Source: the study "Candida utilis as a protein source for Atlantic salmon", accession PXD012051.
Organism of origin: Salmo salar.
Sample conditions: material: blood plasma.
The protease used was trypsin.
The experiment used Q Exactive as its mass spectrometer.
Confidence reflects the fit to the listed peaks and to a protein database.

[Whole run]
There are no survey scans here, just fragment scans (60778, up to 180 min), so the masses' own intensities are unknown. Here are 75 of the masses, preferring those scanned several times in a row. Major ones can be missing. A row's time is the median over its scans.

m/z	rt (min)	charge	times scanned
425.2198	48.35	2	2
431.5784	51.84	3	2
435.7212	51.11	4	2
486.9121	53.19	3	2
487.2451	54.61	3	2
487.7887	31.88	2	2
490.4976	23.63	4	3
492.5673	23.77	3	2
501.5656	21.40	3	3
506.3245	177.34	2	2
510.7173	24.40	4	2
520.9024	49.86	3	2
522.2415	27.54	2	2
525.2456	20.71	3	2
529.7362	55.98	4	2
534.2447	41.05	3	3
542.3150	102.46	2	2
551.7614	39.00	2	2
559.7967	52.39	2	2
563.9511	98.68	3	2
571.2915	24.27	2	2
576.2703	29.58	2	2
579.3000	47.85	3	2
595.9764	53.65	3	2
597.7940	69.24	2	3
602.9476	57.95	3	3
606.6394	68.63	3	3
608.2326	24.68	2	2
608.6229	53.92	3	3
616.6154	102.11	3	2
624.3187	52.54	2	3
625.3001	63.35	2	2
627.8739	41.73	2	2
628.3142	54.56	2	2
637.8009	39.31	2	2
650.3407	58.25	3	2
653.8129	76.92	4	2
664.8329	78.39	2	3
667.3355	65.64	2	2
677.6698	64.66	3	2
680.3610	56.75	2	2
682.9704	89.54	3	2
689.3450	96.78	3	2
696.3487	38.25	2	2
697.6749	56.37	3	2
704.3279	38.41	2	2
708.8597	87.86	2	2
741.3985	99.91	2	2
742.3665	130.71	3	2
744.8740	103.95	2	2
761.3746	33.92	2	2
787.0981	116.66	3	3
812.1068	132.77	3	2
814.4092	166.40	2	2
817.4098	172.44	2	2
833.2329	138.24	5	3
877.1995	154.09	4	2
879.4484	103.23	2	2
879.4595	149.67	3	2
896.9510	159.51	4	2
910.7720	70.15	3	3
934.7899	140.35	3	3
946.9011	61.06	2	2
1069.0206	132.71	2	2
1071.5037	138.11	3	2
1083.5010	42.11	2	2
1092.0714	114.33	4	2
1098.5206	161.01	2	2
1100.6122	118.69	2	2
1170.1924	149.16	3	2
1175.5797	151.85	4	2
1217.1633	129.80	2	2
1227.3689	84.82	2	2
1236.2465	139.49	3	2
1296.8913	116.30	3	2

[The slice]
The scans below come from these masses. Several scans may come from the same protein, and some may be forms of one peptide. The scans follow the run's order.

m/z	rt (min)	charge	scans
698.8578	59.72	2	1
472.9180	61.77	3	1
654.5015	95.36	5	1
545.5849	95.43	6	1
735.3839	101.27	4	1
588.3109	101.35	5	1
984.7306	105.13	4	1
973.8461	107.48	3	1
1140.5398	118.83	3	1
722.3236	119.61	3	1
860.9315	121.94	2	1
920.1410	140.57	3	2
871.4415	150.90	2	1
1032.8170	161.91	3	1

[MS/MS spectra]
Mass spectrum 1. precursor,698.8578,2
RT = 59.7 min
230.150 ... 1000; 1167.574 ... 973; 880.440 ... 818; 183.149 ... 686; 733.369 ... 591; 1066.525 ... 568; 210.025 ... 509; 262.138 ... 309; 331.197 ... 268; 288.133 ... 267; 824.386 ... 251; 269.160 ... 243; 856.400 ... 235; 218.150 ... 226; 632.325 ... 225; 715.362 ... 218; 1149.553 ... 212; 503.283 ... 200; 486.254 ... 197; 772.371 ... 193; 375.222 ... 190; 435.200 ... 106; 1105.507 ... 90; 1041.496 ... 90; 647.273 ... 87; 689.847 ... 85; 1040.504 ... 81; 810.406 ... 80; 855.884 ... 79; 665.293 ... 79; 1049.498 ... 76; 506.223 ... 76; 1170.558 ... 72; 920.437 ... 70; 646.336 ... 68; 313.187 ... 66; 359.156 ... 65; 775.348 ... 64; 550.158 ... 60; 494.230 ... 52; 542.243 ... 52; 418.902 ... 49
Annotation: 262.138 [y2 +DK] | 375.222 [y3 +L] | 503.283 [y4 +Q] | 632.325 [y5 +E] | 733.369 [y6 +T] | 880.440 [y7 +F] | 1066.525 [y8 +W] | 1167.574 [y9 +T] | 230.150 [b2 +TK] | 331.197 [b3 +T] | 486.254 [y4-17] | 715.362 [y6-18] | 1049.498 [y8-17] | 1149.553 [y9-18] | 313.187 [b3-18] | 646.336 [b5-18] | 689.847 [precursor-18(2+)] | 288.133 [TW internal] | 359.156 [TEQ internal] | 435.200 [TWF internal] | 506.223 [FTEQ internal]
Sequences that fit:
1. TKTWFTEQLDK - 99%
From: Apolipoprotein C-I (APOC1, B5XE16)

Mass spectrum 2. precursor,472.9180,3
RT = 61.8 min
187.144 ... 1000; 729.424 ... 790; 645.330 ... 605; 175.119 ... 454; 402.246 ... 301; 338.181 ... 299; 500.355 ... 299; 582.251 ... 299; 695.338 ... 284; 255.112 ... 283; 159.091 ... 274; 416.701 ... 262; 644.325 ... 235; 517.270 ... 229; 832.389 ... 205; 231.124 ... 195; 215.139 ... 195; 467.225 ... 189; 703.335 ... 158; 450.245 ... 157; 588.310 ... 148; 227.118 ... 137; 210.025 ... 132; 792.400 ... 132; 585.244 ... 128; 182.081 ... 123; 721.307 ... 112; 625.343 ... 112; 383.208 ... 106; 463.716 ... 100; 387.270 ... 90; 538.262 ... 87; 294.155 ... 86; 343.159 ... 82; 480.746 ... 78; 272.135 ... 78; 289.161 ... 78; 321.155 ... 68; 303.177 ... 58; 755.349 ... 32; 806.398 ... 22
Annotation: 175.119 [y1 +R] | 289.161 [y2 +N] | 402.246 [y3 +I] | 517.270 [y4 +D] | 588.310 [y5 +A] | 645.330 [y6 +G] | 792.400 [y7 +F] | 625.343 [b5] | 272.135 [y2-17] | 343.159 [DIN internal] | 383.208 [PVW internal] | 159.091 [immonium W]
Sequences that fit:
1. NKPVWFGADINR - 99%
From: Collagen alpha-2(V) chain (LOC106586824, A0A1S3PQP1)

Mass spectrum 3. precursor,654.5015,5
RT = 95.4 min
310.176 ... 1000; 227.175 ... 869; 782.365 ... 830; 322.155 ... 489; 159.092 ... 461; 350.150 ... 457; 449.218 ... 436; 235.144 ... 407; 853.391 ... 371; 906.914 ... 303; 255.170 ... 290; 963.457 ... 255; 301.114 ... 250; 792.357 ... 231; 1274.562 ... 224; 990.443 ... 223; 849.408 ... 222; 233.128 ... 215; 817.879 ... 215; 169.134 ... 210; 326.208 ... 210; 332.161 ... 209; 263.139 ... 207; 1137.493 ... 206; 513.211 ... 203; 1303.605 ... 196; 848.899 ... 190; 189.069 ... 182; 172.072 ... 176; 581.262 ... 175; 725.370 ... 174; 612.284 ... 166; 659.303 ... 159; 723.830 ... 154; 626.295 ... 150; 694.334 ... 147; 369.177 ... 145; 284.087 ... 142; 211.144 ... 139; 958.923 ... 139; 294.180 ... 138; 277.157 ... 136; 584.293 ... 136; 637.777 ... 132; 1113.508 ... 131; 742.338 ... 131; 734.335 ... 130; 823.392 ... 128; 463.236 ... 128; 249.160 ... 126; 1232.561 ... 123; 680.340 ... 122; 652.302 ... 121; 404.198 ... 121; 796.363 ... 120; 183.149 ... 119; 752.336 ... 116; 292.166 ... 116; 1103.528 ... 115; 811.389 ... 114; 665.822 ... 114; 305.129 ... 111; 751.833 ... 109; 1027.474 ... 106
Annotation: 310.176 [y2 +YK] | 659.303 [y5 +SFD] | 796.363 [y6 +H] | 853.391 [y7 +G] | 990.443 [y8 +H] | 1137.493 [y9 +F] | 1274.562 [y10 +H] | 637.777 [y10(2+)] | 723.830 [y12(2+) +TA] | 792.357 [y13(2+) +H] | 848.899 [y14(2+) +I] | 1027.474 [y17(2+) +EID] | 742.338 [y19(3+) +GN] | 263.139 [b2 +VY] | 449.218 [b3 +W] | 612.284 [b4 +Y] | 725.370 [b5 +L] | 292.166 [y2-18] | 235.144 [a2] | 817.879 [precursor(4+)] | 301.114 [GNE internal] | 463.236 [WYL internal] | 513.211 [YWY internal] | 626.295 [YWYL internal] | 159.092 [immonium W] | 849.408 [y14(2+) M+1]
Sequences that fit:
1. VYWYLMGMGNEIDIHTAHFHGHSFDYK - 99%
From: ferroxidase (cp, A0A1S3KL83)

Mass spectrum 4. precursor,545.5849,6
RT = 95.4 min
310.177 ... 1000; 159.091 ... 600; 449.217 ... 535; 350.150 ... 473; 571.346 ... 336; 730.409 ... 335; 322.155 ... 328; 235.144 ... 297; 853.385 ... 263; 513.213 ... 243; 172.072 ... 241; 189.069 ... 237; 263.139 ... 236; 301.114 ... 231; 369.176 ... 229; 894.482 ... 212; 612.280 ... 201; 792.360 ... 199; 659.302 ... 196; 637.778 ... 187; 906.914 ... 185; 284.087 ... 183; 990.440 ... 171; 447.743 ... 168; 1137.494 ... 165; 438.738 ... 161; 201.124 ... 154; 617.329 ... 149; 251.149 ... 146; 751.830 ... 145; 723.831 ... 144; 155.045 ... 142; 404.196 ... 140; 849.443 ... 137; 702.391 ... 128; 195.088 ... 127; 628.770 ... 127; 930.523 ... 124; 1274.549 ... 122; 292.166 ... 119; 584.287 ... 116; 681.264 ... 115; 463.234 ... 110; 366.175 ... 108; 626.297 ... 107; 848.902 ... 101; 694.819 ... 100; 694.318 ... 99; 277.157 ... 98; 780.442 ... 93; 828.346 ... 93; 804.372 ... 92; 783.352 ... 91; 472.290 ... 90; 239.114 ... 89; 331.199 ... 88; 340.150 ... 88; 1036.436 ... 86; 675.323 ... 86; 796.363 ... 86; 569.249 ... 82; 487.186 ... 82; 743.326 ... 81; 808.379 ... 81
The same neutral mass as scan 3, in a different charge state and at about the same time. Recurring here: scan 3's y2, y5, y6, y7, y8, y12(2+), y13(2+) and y14(2+).
Annotation: 310.177 [y2 +YK] | 659.302 [y5 +SFD] | 796.363 [y6 +H] | 853.385 [y7 +G] | 990.440 [y8 +H] | 723.831 [y12(2+)] | 792.360 [y13(2+) +H] | 848.902 [y14(2+) +I] | 263.139 [b2 +VY] | 449.217 [b3 +W] | 612.280 [b4 +Y] | 292.166 [y2-18] | 783.352 [y13-18(2+)] | 235.144 [a2] | 584.287 [a4] | 301.114 [GNE internal] | 366.175 [DIH internal] | 463.234 [WYL internal] | 513.213 [YWY internal] | 626.297 [YWYL internal] | 159.091 [immonium W]
Sequences that fit:
1. VYWYLMGMGNEIDIHTAHFHGHSFDYK - 99%
From: ferroxidase (cp, A0A1S3KL83)

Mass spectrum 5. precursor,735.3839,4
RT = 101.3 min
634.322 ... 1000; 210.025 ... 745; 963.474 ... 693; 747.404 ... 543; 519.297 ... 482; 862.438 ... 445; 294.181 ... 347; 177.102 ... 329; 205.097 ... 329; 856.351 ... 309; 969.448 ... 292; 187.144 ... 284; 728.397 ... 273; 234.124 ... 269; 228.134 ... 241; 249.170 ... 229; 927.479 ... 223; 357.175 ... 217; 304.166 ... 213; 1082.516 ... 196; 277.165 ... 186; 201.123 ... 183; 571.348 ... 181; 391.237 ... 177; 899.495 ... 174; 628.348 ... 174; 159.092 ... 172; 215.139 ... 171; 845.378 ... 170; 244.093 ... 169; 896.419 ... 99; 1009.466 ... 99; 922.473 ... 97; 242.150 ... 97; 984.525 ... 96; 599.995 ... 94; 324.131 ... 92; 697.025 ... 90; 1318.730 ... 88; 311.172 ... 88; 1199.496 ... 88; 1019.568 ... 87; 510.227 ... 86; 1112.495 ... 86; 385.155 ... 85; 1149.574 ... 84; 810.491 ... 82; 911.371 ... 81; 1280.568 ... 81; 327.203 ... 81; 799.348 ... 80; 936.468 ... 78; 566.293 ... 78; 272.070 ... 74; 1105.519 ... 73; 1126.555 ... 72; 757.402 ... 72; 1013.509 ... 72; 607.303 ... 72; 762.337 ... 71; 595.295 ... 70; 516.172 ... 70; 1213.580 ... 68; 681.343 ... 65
Annotation: 294.181 [y2 +FK] | 1019.568 [y9] | 1318.730 [y12 +ADI] | 728.397 [y13(2+) +H] | 927.479 [y17(2+)] | 799.348 [b7] | 856.351 [b8 +G] | 969.448 [b9 +I] | 1082.516 [b10 +L] | 1149.574 [b22-18(2+)]
Sequences that fit:
1. SADM(ox)QHLGILGPMIHADIGDKVNIVFK as its M+3 isotope - 65%
2. SADMQH(ox)LGILGPMIHADIGDKVNIVFK as its M+3 isotope - 10%
The site of the modification is ambiguous.
From: ferroxidase (cp, A0A1S3KL83), if the peptide is right

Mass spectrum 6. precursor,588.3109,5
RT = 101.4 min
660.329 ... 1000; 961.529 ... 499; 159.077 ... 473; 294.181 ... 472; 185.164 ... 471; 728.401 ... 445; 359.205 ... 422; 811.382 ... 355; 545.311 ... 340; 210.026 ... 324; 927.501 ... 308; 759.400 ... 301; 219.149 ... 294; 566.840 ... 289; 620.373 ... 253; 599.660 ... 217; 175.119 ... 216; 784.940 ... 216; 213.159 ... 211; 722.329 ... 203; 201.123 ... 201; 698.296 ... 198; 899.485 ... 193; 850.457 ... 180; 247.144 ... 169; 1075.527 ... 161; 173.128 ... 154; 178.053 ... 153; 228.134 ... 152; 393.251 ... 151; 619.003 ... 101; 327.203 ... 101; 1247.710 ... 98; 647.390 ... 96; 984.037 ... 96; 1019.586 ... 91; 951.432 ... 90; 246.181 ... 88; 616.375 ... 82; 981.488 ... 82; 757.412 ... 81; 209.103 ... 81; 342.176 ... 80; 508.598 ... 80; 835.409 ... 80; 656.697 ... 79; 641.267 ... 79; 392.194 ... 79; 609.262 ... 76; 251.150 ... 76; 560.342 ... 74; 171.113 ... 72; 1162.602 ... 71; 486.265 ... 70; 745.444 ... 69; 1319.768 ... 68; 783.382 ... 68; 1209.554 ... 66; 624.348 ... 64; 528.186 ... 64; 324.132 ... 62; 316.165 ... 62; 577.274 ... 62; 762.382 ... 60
Annotation: 294.181 [y2 +FK] | 393.251 [y3 +V] | 620.373 [y5 +NI] | 1019.586 [y9] | 566.840 [y10(2+) +I] | 1247.710 [y11 +D] | 624.348 [y11(2+)] | 728.401 [y13(2+) +HA] | 784.940 [y14(2+) +I] | 850.457 [y15(2+) +M] | 599.660 [y16(3+) +P] | 927.501 [y17(2+) +G] | 984.037 [y18(2+) +L] | 159.077 [b2 +SA] | 951.432 [b9-18] | 324.132 [HAD internal] | 327.203 [VNI internal] | 528.186 [DM(ox)QH internal]
Sequences that fit:
1. SADM(ox)QHLGILGPMIHADIGDKVNIVFK as its M+2 isotope - 95%
2. SADMQH(ox)LGILGPMIHADIGDKVNIVFK as its M+2 isotope - 5%
The site of the modification is ambiguous.
From: ferroxidase (cp, A0A1S3KL83)

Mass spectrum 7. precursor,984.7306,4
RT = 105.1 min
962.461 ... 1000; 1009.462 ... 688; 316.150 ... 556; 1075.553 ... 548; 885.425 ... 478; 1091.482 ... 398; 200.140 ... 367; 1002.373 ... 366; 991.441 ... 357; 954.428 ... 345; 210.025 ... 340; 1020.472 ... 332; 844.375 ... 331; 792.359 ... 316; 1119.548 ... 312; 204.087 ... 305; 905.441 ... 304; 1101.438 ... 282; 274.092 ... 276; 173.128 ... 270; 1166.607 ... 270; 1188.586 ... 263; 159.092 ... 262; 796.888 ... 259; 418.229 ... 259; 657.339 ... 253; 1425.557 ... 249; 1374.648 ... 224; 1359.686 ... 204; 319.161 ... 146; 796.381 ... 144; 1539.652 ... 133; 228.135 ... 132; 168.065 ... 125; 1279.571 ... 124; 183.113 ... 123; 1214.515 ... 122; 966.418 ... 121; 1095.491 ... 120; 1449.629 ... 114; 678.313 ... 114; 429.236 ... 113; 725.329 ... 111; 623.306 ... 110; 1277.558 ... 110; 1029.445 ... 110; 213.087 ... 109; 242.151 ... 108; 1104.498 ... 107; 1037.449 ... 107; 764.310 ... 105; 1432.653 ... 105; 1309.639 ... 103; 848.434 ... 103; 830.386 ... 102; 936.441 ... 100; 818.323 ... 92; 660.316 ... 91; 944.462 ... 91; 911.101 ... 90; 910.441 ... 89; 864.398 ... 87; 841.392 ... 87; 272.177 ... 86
Annotation: 319.161 [y3 +GDK] | 418.229 [y4 +V] | 678.313 [y6 +ME] | 792.359 [y7 +N] | 905.441 [y8 +L] | 962.461 [y9 +G] | 1075.553 [y10 +L] | 1359.686 [y13 +GNL] | 944.462 [y26(3+)] | 228.135 [b2 +NI] | 844.375 [b7] | 991.441 [b8 +F] | 200.140 [a2]
Sequences that fit:
1. NIKEDEDFIESNKMHGINGQLYGNLLGLNMEVGDK as its M+1 isotope - 50%
2. NIKEDEDFIESNKMHGIN(deam)GQLYGNLLGLNMEVGDK - 30%
3. NIKEDEDFIESN(deam)KMHGINGQLYGNLLGLNMEVGDK - 5%
Deamidation and a 13C precursor both add about 1 Da.
From: ferroxidase (cp, A0A1S3KL83)

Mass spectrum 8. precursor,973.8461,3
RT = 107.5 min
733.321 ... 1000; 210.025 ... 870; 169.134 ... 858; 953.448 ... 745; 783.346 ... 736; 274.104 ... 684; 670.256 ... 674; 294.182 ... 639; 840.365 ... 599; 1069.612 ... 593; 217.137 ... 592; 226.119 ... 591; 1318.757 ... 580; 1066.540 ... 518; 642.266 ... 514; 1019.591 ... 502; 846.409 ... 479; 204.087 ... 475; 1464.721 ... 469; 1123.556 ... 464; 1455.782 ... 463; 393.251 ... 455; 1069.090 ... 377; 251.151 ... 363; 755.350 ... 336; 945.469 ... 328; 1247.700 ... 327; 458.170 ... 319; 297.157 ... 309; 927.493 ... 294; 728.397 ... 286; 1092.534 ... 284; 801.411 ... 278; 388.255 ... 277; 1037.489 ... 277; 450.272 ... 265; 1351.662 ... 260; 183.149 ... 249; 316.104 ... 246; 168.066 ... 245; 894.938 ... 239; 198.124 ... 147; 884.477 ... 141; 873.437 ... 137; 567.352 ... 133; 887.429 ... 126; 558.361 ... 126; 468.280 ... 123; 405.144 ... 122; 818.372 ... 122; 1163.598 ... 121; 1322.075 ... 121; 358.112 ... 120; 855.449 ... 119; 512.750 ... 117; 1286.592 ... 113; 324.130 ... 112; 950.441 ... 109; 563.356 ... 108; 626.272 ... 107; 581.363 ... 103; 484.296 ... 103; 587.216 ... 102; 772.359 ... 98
Annotation: 294.182 [y2 +FK] | 393.251 [y3 +V] | 1019.591 [y9] | 1247.700 [y11 +DI] | 1318.757 [y12 +A] | 1455.782 [y13 +H] | 728.397 [y13(2+)] | 927.493 [y17(2+)] | 1069.090 [y20(2+) +GIL] | 274.104 [b3 +SAD] | 405.144 [b4 +M] | 670.256 [b6 +QH] | 783.346 [b7 +L] | 840.365 [b8 +G] | 953.448 [b9 +I] | 1066.540 [b10 +L] | 1123.556 [b11 +G] | 1351.662 [b13 +PM] | 1464.721 [b14 +I] | 801.411 [b15(2+) +H] | 1092.534 [b21-17(2+)] | 642.266 [a6] | 755.350 [a7] | 251.151 [HL internal] | 324.130 [HAD internal]
Sequences that fit:
1. SADMQHLGILGPMIHADIGDKVNIVFK - 99%
From: ferroxidase (cp, A0A1S3KL83)

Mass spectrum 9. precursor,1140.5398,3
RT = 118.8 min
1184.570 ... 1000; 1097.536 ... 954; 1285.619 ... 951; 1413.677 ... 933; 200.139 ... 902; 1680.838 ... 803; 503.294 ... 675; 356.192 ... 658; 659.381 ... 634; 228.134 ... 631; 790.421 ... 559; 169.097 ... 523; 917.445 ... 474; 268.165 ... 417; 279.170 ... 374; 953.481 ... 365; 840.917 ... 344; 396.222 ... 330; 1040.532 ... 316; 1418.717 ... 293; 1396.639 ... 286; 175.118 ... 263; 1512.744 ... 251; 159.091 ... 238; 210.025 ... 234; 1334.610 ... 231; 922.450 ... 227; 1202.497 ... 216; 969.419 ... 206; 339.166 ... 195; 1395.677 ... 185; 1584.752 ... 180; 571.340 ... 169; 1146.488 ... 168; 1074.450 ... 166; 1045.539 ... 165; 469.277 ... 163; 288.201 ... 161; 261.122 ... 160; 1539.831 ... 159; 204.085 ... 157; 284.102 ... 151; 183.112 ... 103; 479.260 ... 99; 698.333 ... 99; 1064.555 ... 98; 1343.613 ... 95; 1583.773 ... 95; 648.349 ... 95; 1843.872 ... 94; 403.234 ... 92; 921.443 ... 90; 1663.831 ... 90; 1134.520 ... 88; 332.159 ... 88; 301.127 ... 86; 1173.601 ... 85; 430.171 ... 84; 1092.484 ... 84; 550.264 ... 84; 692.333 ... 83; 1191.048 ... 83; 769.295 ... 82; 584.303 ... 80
Annotation: 175.118 [y1 +R] | 288.201 [y2 +L] | 503.294 [y4 +SQ] | 659.381 [y6 +GV] | 790.421 [y7 +M] | 953.481 [y8 +Y] | 1097.536 [y10 +GS] | 1184.570 [y11 +S] | 1285.619 [y12 +T] | 1413.677 [y13 +Q] | 1512.744 [y14 +V] | 1583.773 [y15 +A] | 1680.838 [y16 +P] | 840.917 [y16(2+)] | 1843.872 [y17 +Y] | 922.450 [y17(2+)] | 301.127 [b2 +WN] | 430.171 [b3 +E] | 1202.497 [b11] | 1395.677 [y13-18] | 1396.639 [y13-17] | 698.333 [y13-18(2+)] | 284.102 [b2-17] | 769.295 [b7-17] | 1134.520 [precursor-18(3+)] | 169.097 [PA internal] | 200.139 [VQ-28 internal] | 228.134 [VQ internal] | 261.122 [YP internal] | 268.165 [PAV internal] | 332.159 [YPA internal] | 396.222 [PAVQ internal] | 584.303 [PAVQTS internal] | 159.091 [immonium W]
Sequences that fit:
1. WNEQGGNSLTDFVQYPAVQTSGSYMGVSQLR - 99%
From: LOW QUALITY PROTEIN: uncharacterized protein (LOC106601675, A0ABM3EK03)

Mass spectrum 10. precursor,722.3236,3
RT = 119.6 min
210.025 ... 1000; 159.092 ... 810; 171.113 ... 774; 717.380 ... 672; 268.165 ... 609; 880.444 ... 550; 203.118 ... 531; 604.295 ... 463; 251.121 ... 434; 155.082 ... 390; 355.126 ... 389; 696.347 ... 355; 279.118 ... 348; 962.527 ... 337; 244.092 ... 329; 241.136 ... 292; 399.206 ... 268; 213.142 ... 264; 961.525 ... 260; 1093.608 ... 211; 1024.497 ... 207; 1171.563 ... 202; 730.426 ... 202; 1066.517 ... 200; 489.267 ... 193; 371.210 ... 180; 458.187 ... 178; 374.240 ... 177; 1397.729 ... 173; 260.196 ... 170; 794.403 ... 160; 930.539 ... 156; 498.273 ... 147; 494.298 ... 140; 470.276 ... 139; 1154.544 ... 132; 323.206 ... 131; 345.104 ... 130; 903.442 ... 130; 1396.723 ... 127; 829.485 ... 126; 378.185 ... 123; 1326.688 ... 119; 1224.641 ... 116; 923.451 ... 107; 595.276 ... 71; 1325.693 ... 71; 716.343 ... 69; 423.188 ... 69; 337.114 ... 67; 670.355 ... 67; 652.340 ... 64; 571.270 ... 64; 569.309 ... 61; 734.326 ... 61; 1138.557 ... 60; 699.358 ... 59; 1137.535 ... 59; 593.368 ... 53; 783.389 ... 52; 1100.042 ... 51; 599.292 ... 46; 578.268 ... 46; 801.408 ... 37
Annotation: 260.196 [y2 +IK] | 374.240 [y3 +N] | 489.267 [y4 +D] | 604.295 [y5 +D] | 717.380 [y6 +L] | 880.444 [y7 +Y] | 1066.517 [y8 +W] | 279.118 [b2 +FM] | 378.185 [b3 +V] | 251.121 [a2] | 345.104 [DDN internal] | 458.187 [LDDN internal] | 159.092 [immonium W]
Sequences that fit:
1. FMVFDENESWYLDDNIK - 99%
From: ferroxidase (cp, A0A1S3KL83)

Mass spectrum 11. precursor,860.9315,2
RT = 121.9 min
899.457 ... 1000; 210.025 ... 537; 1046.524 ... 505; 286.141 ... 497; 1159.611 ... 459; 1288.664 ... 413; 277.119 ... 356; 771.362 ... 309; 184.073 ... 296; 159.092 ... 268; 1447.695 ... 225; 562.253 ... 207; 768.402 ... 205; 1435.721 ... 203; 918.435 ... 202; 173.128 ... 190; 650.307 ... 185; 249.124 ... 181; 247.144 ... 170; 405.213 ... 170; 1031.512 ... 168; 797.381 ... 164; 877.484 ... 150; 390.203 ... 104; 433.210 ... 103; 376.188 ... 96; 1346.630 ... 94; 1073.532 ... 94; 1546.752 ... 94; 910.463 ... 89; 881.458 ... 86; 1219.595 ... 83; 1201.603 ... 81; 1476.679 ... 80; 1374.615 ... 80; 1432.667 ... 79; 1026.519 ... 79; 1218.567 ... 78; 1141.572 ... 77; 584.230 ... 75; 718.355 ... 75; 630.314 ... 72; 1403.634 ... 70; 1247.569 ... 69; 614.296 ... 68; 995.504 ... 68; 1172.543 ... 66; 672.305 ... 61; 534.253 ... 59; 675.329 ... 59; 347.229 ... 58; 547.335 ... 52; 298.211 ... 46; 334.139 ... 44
Annotation: -
Sequences that fit: no reliable match

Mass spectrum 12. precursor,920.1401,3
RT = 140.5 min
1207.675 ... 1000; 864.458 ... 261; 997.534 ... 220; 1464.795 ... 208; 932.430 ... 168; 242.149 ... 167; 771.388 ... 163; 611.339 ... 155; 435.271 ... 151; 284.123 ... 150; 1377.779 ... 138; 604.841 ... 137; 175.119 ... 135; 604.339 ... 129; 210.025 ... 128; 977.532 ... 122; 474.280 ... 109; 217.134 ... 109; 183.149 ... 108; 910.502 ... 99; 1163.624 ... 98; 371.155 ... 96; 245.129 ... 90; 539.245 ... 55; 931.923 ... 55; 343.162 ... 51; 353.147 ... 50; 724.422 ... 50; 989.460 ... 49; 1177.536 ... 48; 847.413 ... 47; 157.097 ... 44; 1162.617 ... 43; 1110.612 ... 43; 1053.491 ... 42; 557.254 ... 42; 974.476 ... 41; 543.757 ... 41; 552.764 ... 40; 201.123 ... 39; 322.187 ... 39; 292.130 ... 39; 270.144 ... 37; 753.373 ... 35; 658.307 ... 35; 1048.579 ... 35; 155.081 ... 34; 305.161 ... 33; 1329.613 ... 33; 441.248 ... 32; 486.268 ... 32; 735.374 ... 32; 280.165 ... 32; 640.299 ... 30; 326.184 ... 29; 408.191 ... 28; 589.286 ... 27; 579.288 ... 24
Annotation: 175.119 [y1 +R] | 474.280 [y3 +WI] | 611.339 [y4 +H] | 724.422 [y5 +L] | 910.502 [y6 +W] | 997.534 [y7 +S] | 1110.612 [y8 +L] | 1207.675 [y9 +P] | 604.339 [y9(2+)] | 1377.779 [y11 +GL] | 1464.795 [y12 +S] | 371.155 [b4] | 557.254 [b6 +SV] | 658.307 [b7 +T] | 771.388 [b8 +L] | 353.147 [b4-18] | 539.245 [b6-18] | 640.299 [b7-18] | 753.373 [b8-18] | 157.097 [a2] | 343.162 [a4] | 155.081 [PG internal] | 201.123 [VT internal] | 284.123 [PGE internal] | 604.841 [y9(2+) M+1]
Sequences that fit:
1. SPGESVTLYC(cam)TVSGLPLSWLHWIR - 99%
From: LOW QUALITY PROTEIN: uncharacterized protein (LOC106601675, A0ABM3EK03)

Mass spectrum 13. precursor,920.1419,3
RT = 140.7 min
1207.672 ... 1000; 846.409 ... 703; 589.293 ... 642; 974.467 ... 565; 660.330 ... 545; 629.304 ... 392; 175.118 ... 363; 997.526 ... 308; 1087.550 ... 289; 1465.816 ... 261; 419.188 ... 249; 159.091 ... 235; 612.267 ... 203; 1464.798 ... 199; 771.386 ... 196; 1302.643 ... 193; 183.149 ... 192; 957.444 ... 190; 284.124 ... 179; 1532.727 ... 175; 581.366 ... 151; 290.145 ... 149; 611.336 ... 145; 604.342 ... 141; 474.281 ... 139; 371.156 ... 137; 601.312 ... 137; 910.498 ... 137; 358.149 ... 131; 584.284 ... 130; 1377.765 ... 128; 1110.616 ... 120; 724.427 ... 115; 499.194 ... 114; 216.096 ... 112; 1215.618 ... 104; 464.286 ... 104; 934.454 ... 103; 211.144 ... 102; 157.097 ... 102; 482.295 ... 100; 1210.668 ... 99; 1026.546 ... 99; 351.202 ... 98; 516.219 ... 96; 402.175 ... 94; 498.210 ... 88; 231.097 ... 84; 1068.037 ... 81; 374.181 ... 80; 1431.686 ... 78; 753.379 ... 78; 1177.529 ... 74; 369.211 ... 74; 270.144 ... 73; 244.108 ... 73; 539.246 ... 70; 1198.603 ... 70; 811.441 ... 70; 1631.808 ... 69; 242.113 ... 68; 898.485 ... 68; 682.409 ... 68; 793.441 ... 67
The same precursor as scan 12 and at about the same time. The peaks in common include that scan's y5, y6, y7, y8, y9, y9(2+), y11 and y12.
Annotation: 175.118 [y1 +R] | 474.281 [y3 +WI] | 611.336 [y4 +H] | 724.427 [y5 +L] | 910.498 [y6 +W] | 997.526 [y7 +S] | 1110.616 [y8 +L] | 1207.672 [y9 +P] | 604.342 [y9(2+)] | 1377.765 [y11 +GL] | 1464.798 [y12 +S] | 242.113 [b3 +SPG] | 371.156 [b4 +E] | 771.386 [b8] | 934.454 [b9 +Y] | 539.246 [b6-18] | 753.379 [b8-18] | 1177.529 [b11-18] | 157.097 [a2] | 284.124 [PGE internal] | 159.091 [immonium W]
Sequences that fit:
1. SPGESVTLYC(cam)TVSGLPLSWLHWIR - 99%
From: LOW QUALITY PROTEIN: uncharacterized protein (LOC106601675, A0ABM3EK03)

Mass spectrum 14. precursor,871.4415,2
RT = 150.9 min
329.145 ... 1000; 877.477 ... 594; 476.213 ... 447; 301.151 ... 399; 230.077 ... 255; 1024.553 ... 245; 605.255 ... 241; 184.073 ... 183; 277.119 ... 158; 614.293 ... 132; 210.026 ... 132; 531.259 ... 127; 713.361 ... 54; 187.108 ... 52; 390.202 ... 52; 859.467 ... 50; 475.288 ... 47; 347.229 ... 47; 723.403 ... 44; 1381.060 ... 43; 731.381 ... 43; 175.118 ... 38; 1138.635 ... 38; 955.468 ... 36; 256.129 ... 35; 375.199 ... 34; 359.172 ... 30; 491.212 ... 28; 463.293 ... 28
Annotation: 347.229 [y3 +TVK] | 475.288 [y4 +Q] | 723.403 [y6 +TF] | 877.477 [y8 +PG] | 1024.553 [y9 +F] | 230.077 [b2 +(carb)-AD] | 329.145 [b3 +V] | 476.213 [b4 +F] | 605.255 [b5 +E] | 859.467 [y8-18] | 301.151 [a3] | 256.129 [PGT internal] | 277.119 [FE internal] | 390.202 [FEL internal] | 491.212 [DVFE internal] | 531.259 [PGTFQ internal]
Sequences that fit:
1. (carb)-ADVFELFPGTFQTVK - 90%
From: ferroxidase (cp, A0A1S3KL83)

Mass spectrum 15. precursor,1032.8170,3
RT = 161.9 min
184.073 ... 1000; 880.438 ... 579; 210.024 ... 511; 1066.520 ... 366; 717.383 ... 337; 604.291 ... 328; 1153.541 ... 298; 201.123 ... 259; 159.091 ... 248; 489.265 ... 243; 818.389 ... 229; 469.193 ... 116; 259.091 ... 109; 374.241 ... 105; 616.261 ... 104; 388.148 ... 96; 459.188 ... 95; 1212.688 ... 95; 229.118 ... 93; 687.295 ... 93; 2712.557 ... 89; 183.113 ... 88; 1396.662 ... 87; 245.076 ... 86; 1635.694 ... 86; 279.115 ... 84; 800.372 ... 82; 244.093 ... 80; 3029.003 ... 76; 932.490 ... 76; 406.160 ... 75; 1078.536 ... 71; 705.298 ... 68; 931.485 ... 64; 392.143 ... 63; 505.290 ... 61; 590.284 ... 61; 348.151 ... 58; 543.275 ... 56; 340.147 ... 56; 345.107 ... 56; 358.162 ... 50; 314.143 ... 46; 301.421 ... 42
Annotation: 374.241 [y3 +NIK] | 489.265 [y4 +D] | 604.291 [y5 +D] | 717.383 [y6 +L] | 880.438 [y7 +Y] | 1066.520 [y8 +W] | 1153.541 [y9 +S] | 1396.662 [y11 +NE] | 229.118 [b2 +EV] | 358.162 [b3 +E] | 705.298 [b6 +EFA] | 818.389 [b7 +L] | 931.485 [b8 +L] | 1078.536 [b9 +F] | 340.147 [b3-18] | 469.193 [b4-18] | 616.261 [b5-18] | 687.295 [b6-18] | 800.372 [b7-18] | 201.123 [a2] | 244.093 [EN internal] | 245.076 [DE internal] | 259.091 [EE internal] | 279.115 [FM internal] | 388.148 [EEF-18 internal] | 392.143 [FDE internal] | 406.160 [EEF internal] | 159.091 [immonium W] | 932.490 [b8 M+1]
Sequences that fit:
1. EVEEFALLFMVFDENESWYLDDNIK as its M+1 isotope - 95%
From: ferroxidase (cp, A0A1S3KL83)

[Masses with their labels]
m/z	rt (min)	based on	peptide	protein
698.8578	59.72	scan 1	TKTWFTEQLDK	APOC1
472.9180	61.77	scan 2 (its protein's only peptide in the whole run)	NKPVWFGADINR	Collagen alpha-2(V) chain (A0A1S3PQP1) (rests on one peptide)
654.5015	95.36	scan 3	VYWYLMGMGNEIDIHTAHFHGHSFDYK	ferroxidase (A0A1S3KL83)
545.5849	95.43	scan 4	VYWYLMGMGNEIDIHTAHFHGHSFDYK	ferroxidase (A0A1S3KL83)
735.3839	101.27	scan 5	SADM(ox)QHLGILGPMIHADIGDKVNIVFK as its M+3 isotope (uncertain)	ferroxidase (A0A1S3KL83), if the peptide is right
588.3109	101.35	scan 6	SADM(ox)QHLGILGPMIHADIGDKVNIVFK as its M+2 isotope (site uncertain)	ferroxidase (A0A1S3KL83)
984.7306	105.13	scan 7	NIKEDEDFIESNKMHGINGQLYGNLLGLNMEVGDK as its M+1 isotope (uncertain)	ferroxidase (A0A1S3KL83)
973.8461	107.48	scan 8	SADMQHLGILGPMIHADIGDKVNIVFK	ferroxidase (A0A1S3KL83)
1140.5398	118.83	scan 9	WNEQGGNSLTDFVQYPAVQTSGSYMGVSQLR	LOW QUALITY PROTEIN: uncharacterized protein (A0ABM3EK03)
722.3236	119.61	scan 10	FMVFDENESWYLDDNIK	ferroxidase (A0A1S3KL83)
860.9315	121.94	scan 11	unlabelled	-
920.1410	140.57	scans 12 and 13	SPGESVTLYC(cam)TVSGLPLSWLHWIR	LOW QUALITY PROTEIN: uncharacterized protein (A0ABM3EK03)
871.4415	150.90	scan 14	(carb)-ADVFELFPGTFQTVK	ferroxidase (A0A1S3KL83)
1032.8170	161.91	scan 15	EVEEFALLFMVFDENESWYLDDNIK as its M+1 isotope	ferroxidase (A0A1S3KL83)

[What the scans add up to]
- Scans 3, 4, 6, 7, 8, 10, 14 and 15: 6 peptides of ferroxidase (cp, A0A1S3KL83). These scans cover residues 853-879, 967-991, 1000-1061 and 1069-1083 of its 1122 residues. Scan 5 may belong here too.
- Scans 9, 12 and 13: 2 peptides of LOW QUALITY PROTEIN: uncharacterized protein (LOC106601675, A0ABM3EK03). These scans cover residues 30-53 and 174-204 of its 2529 residues.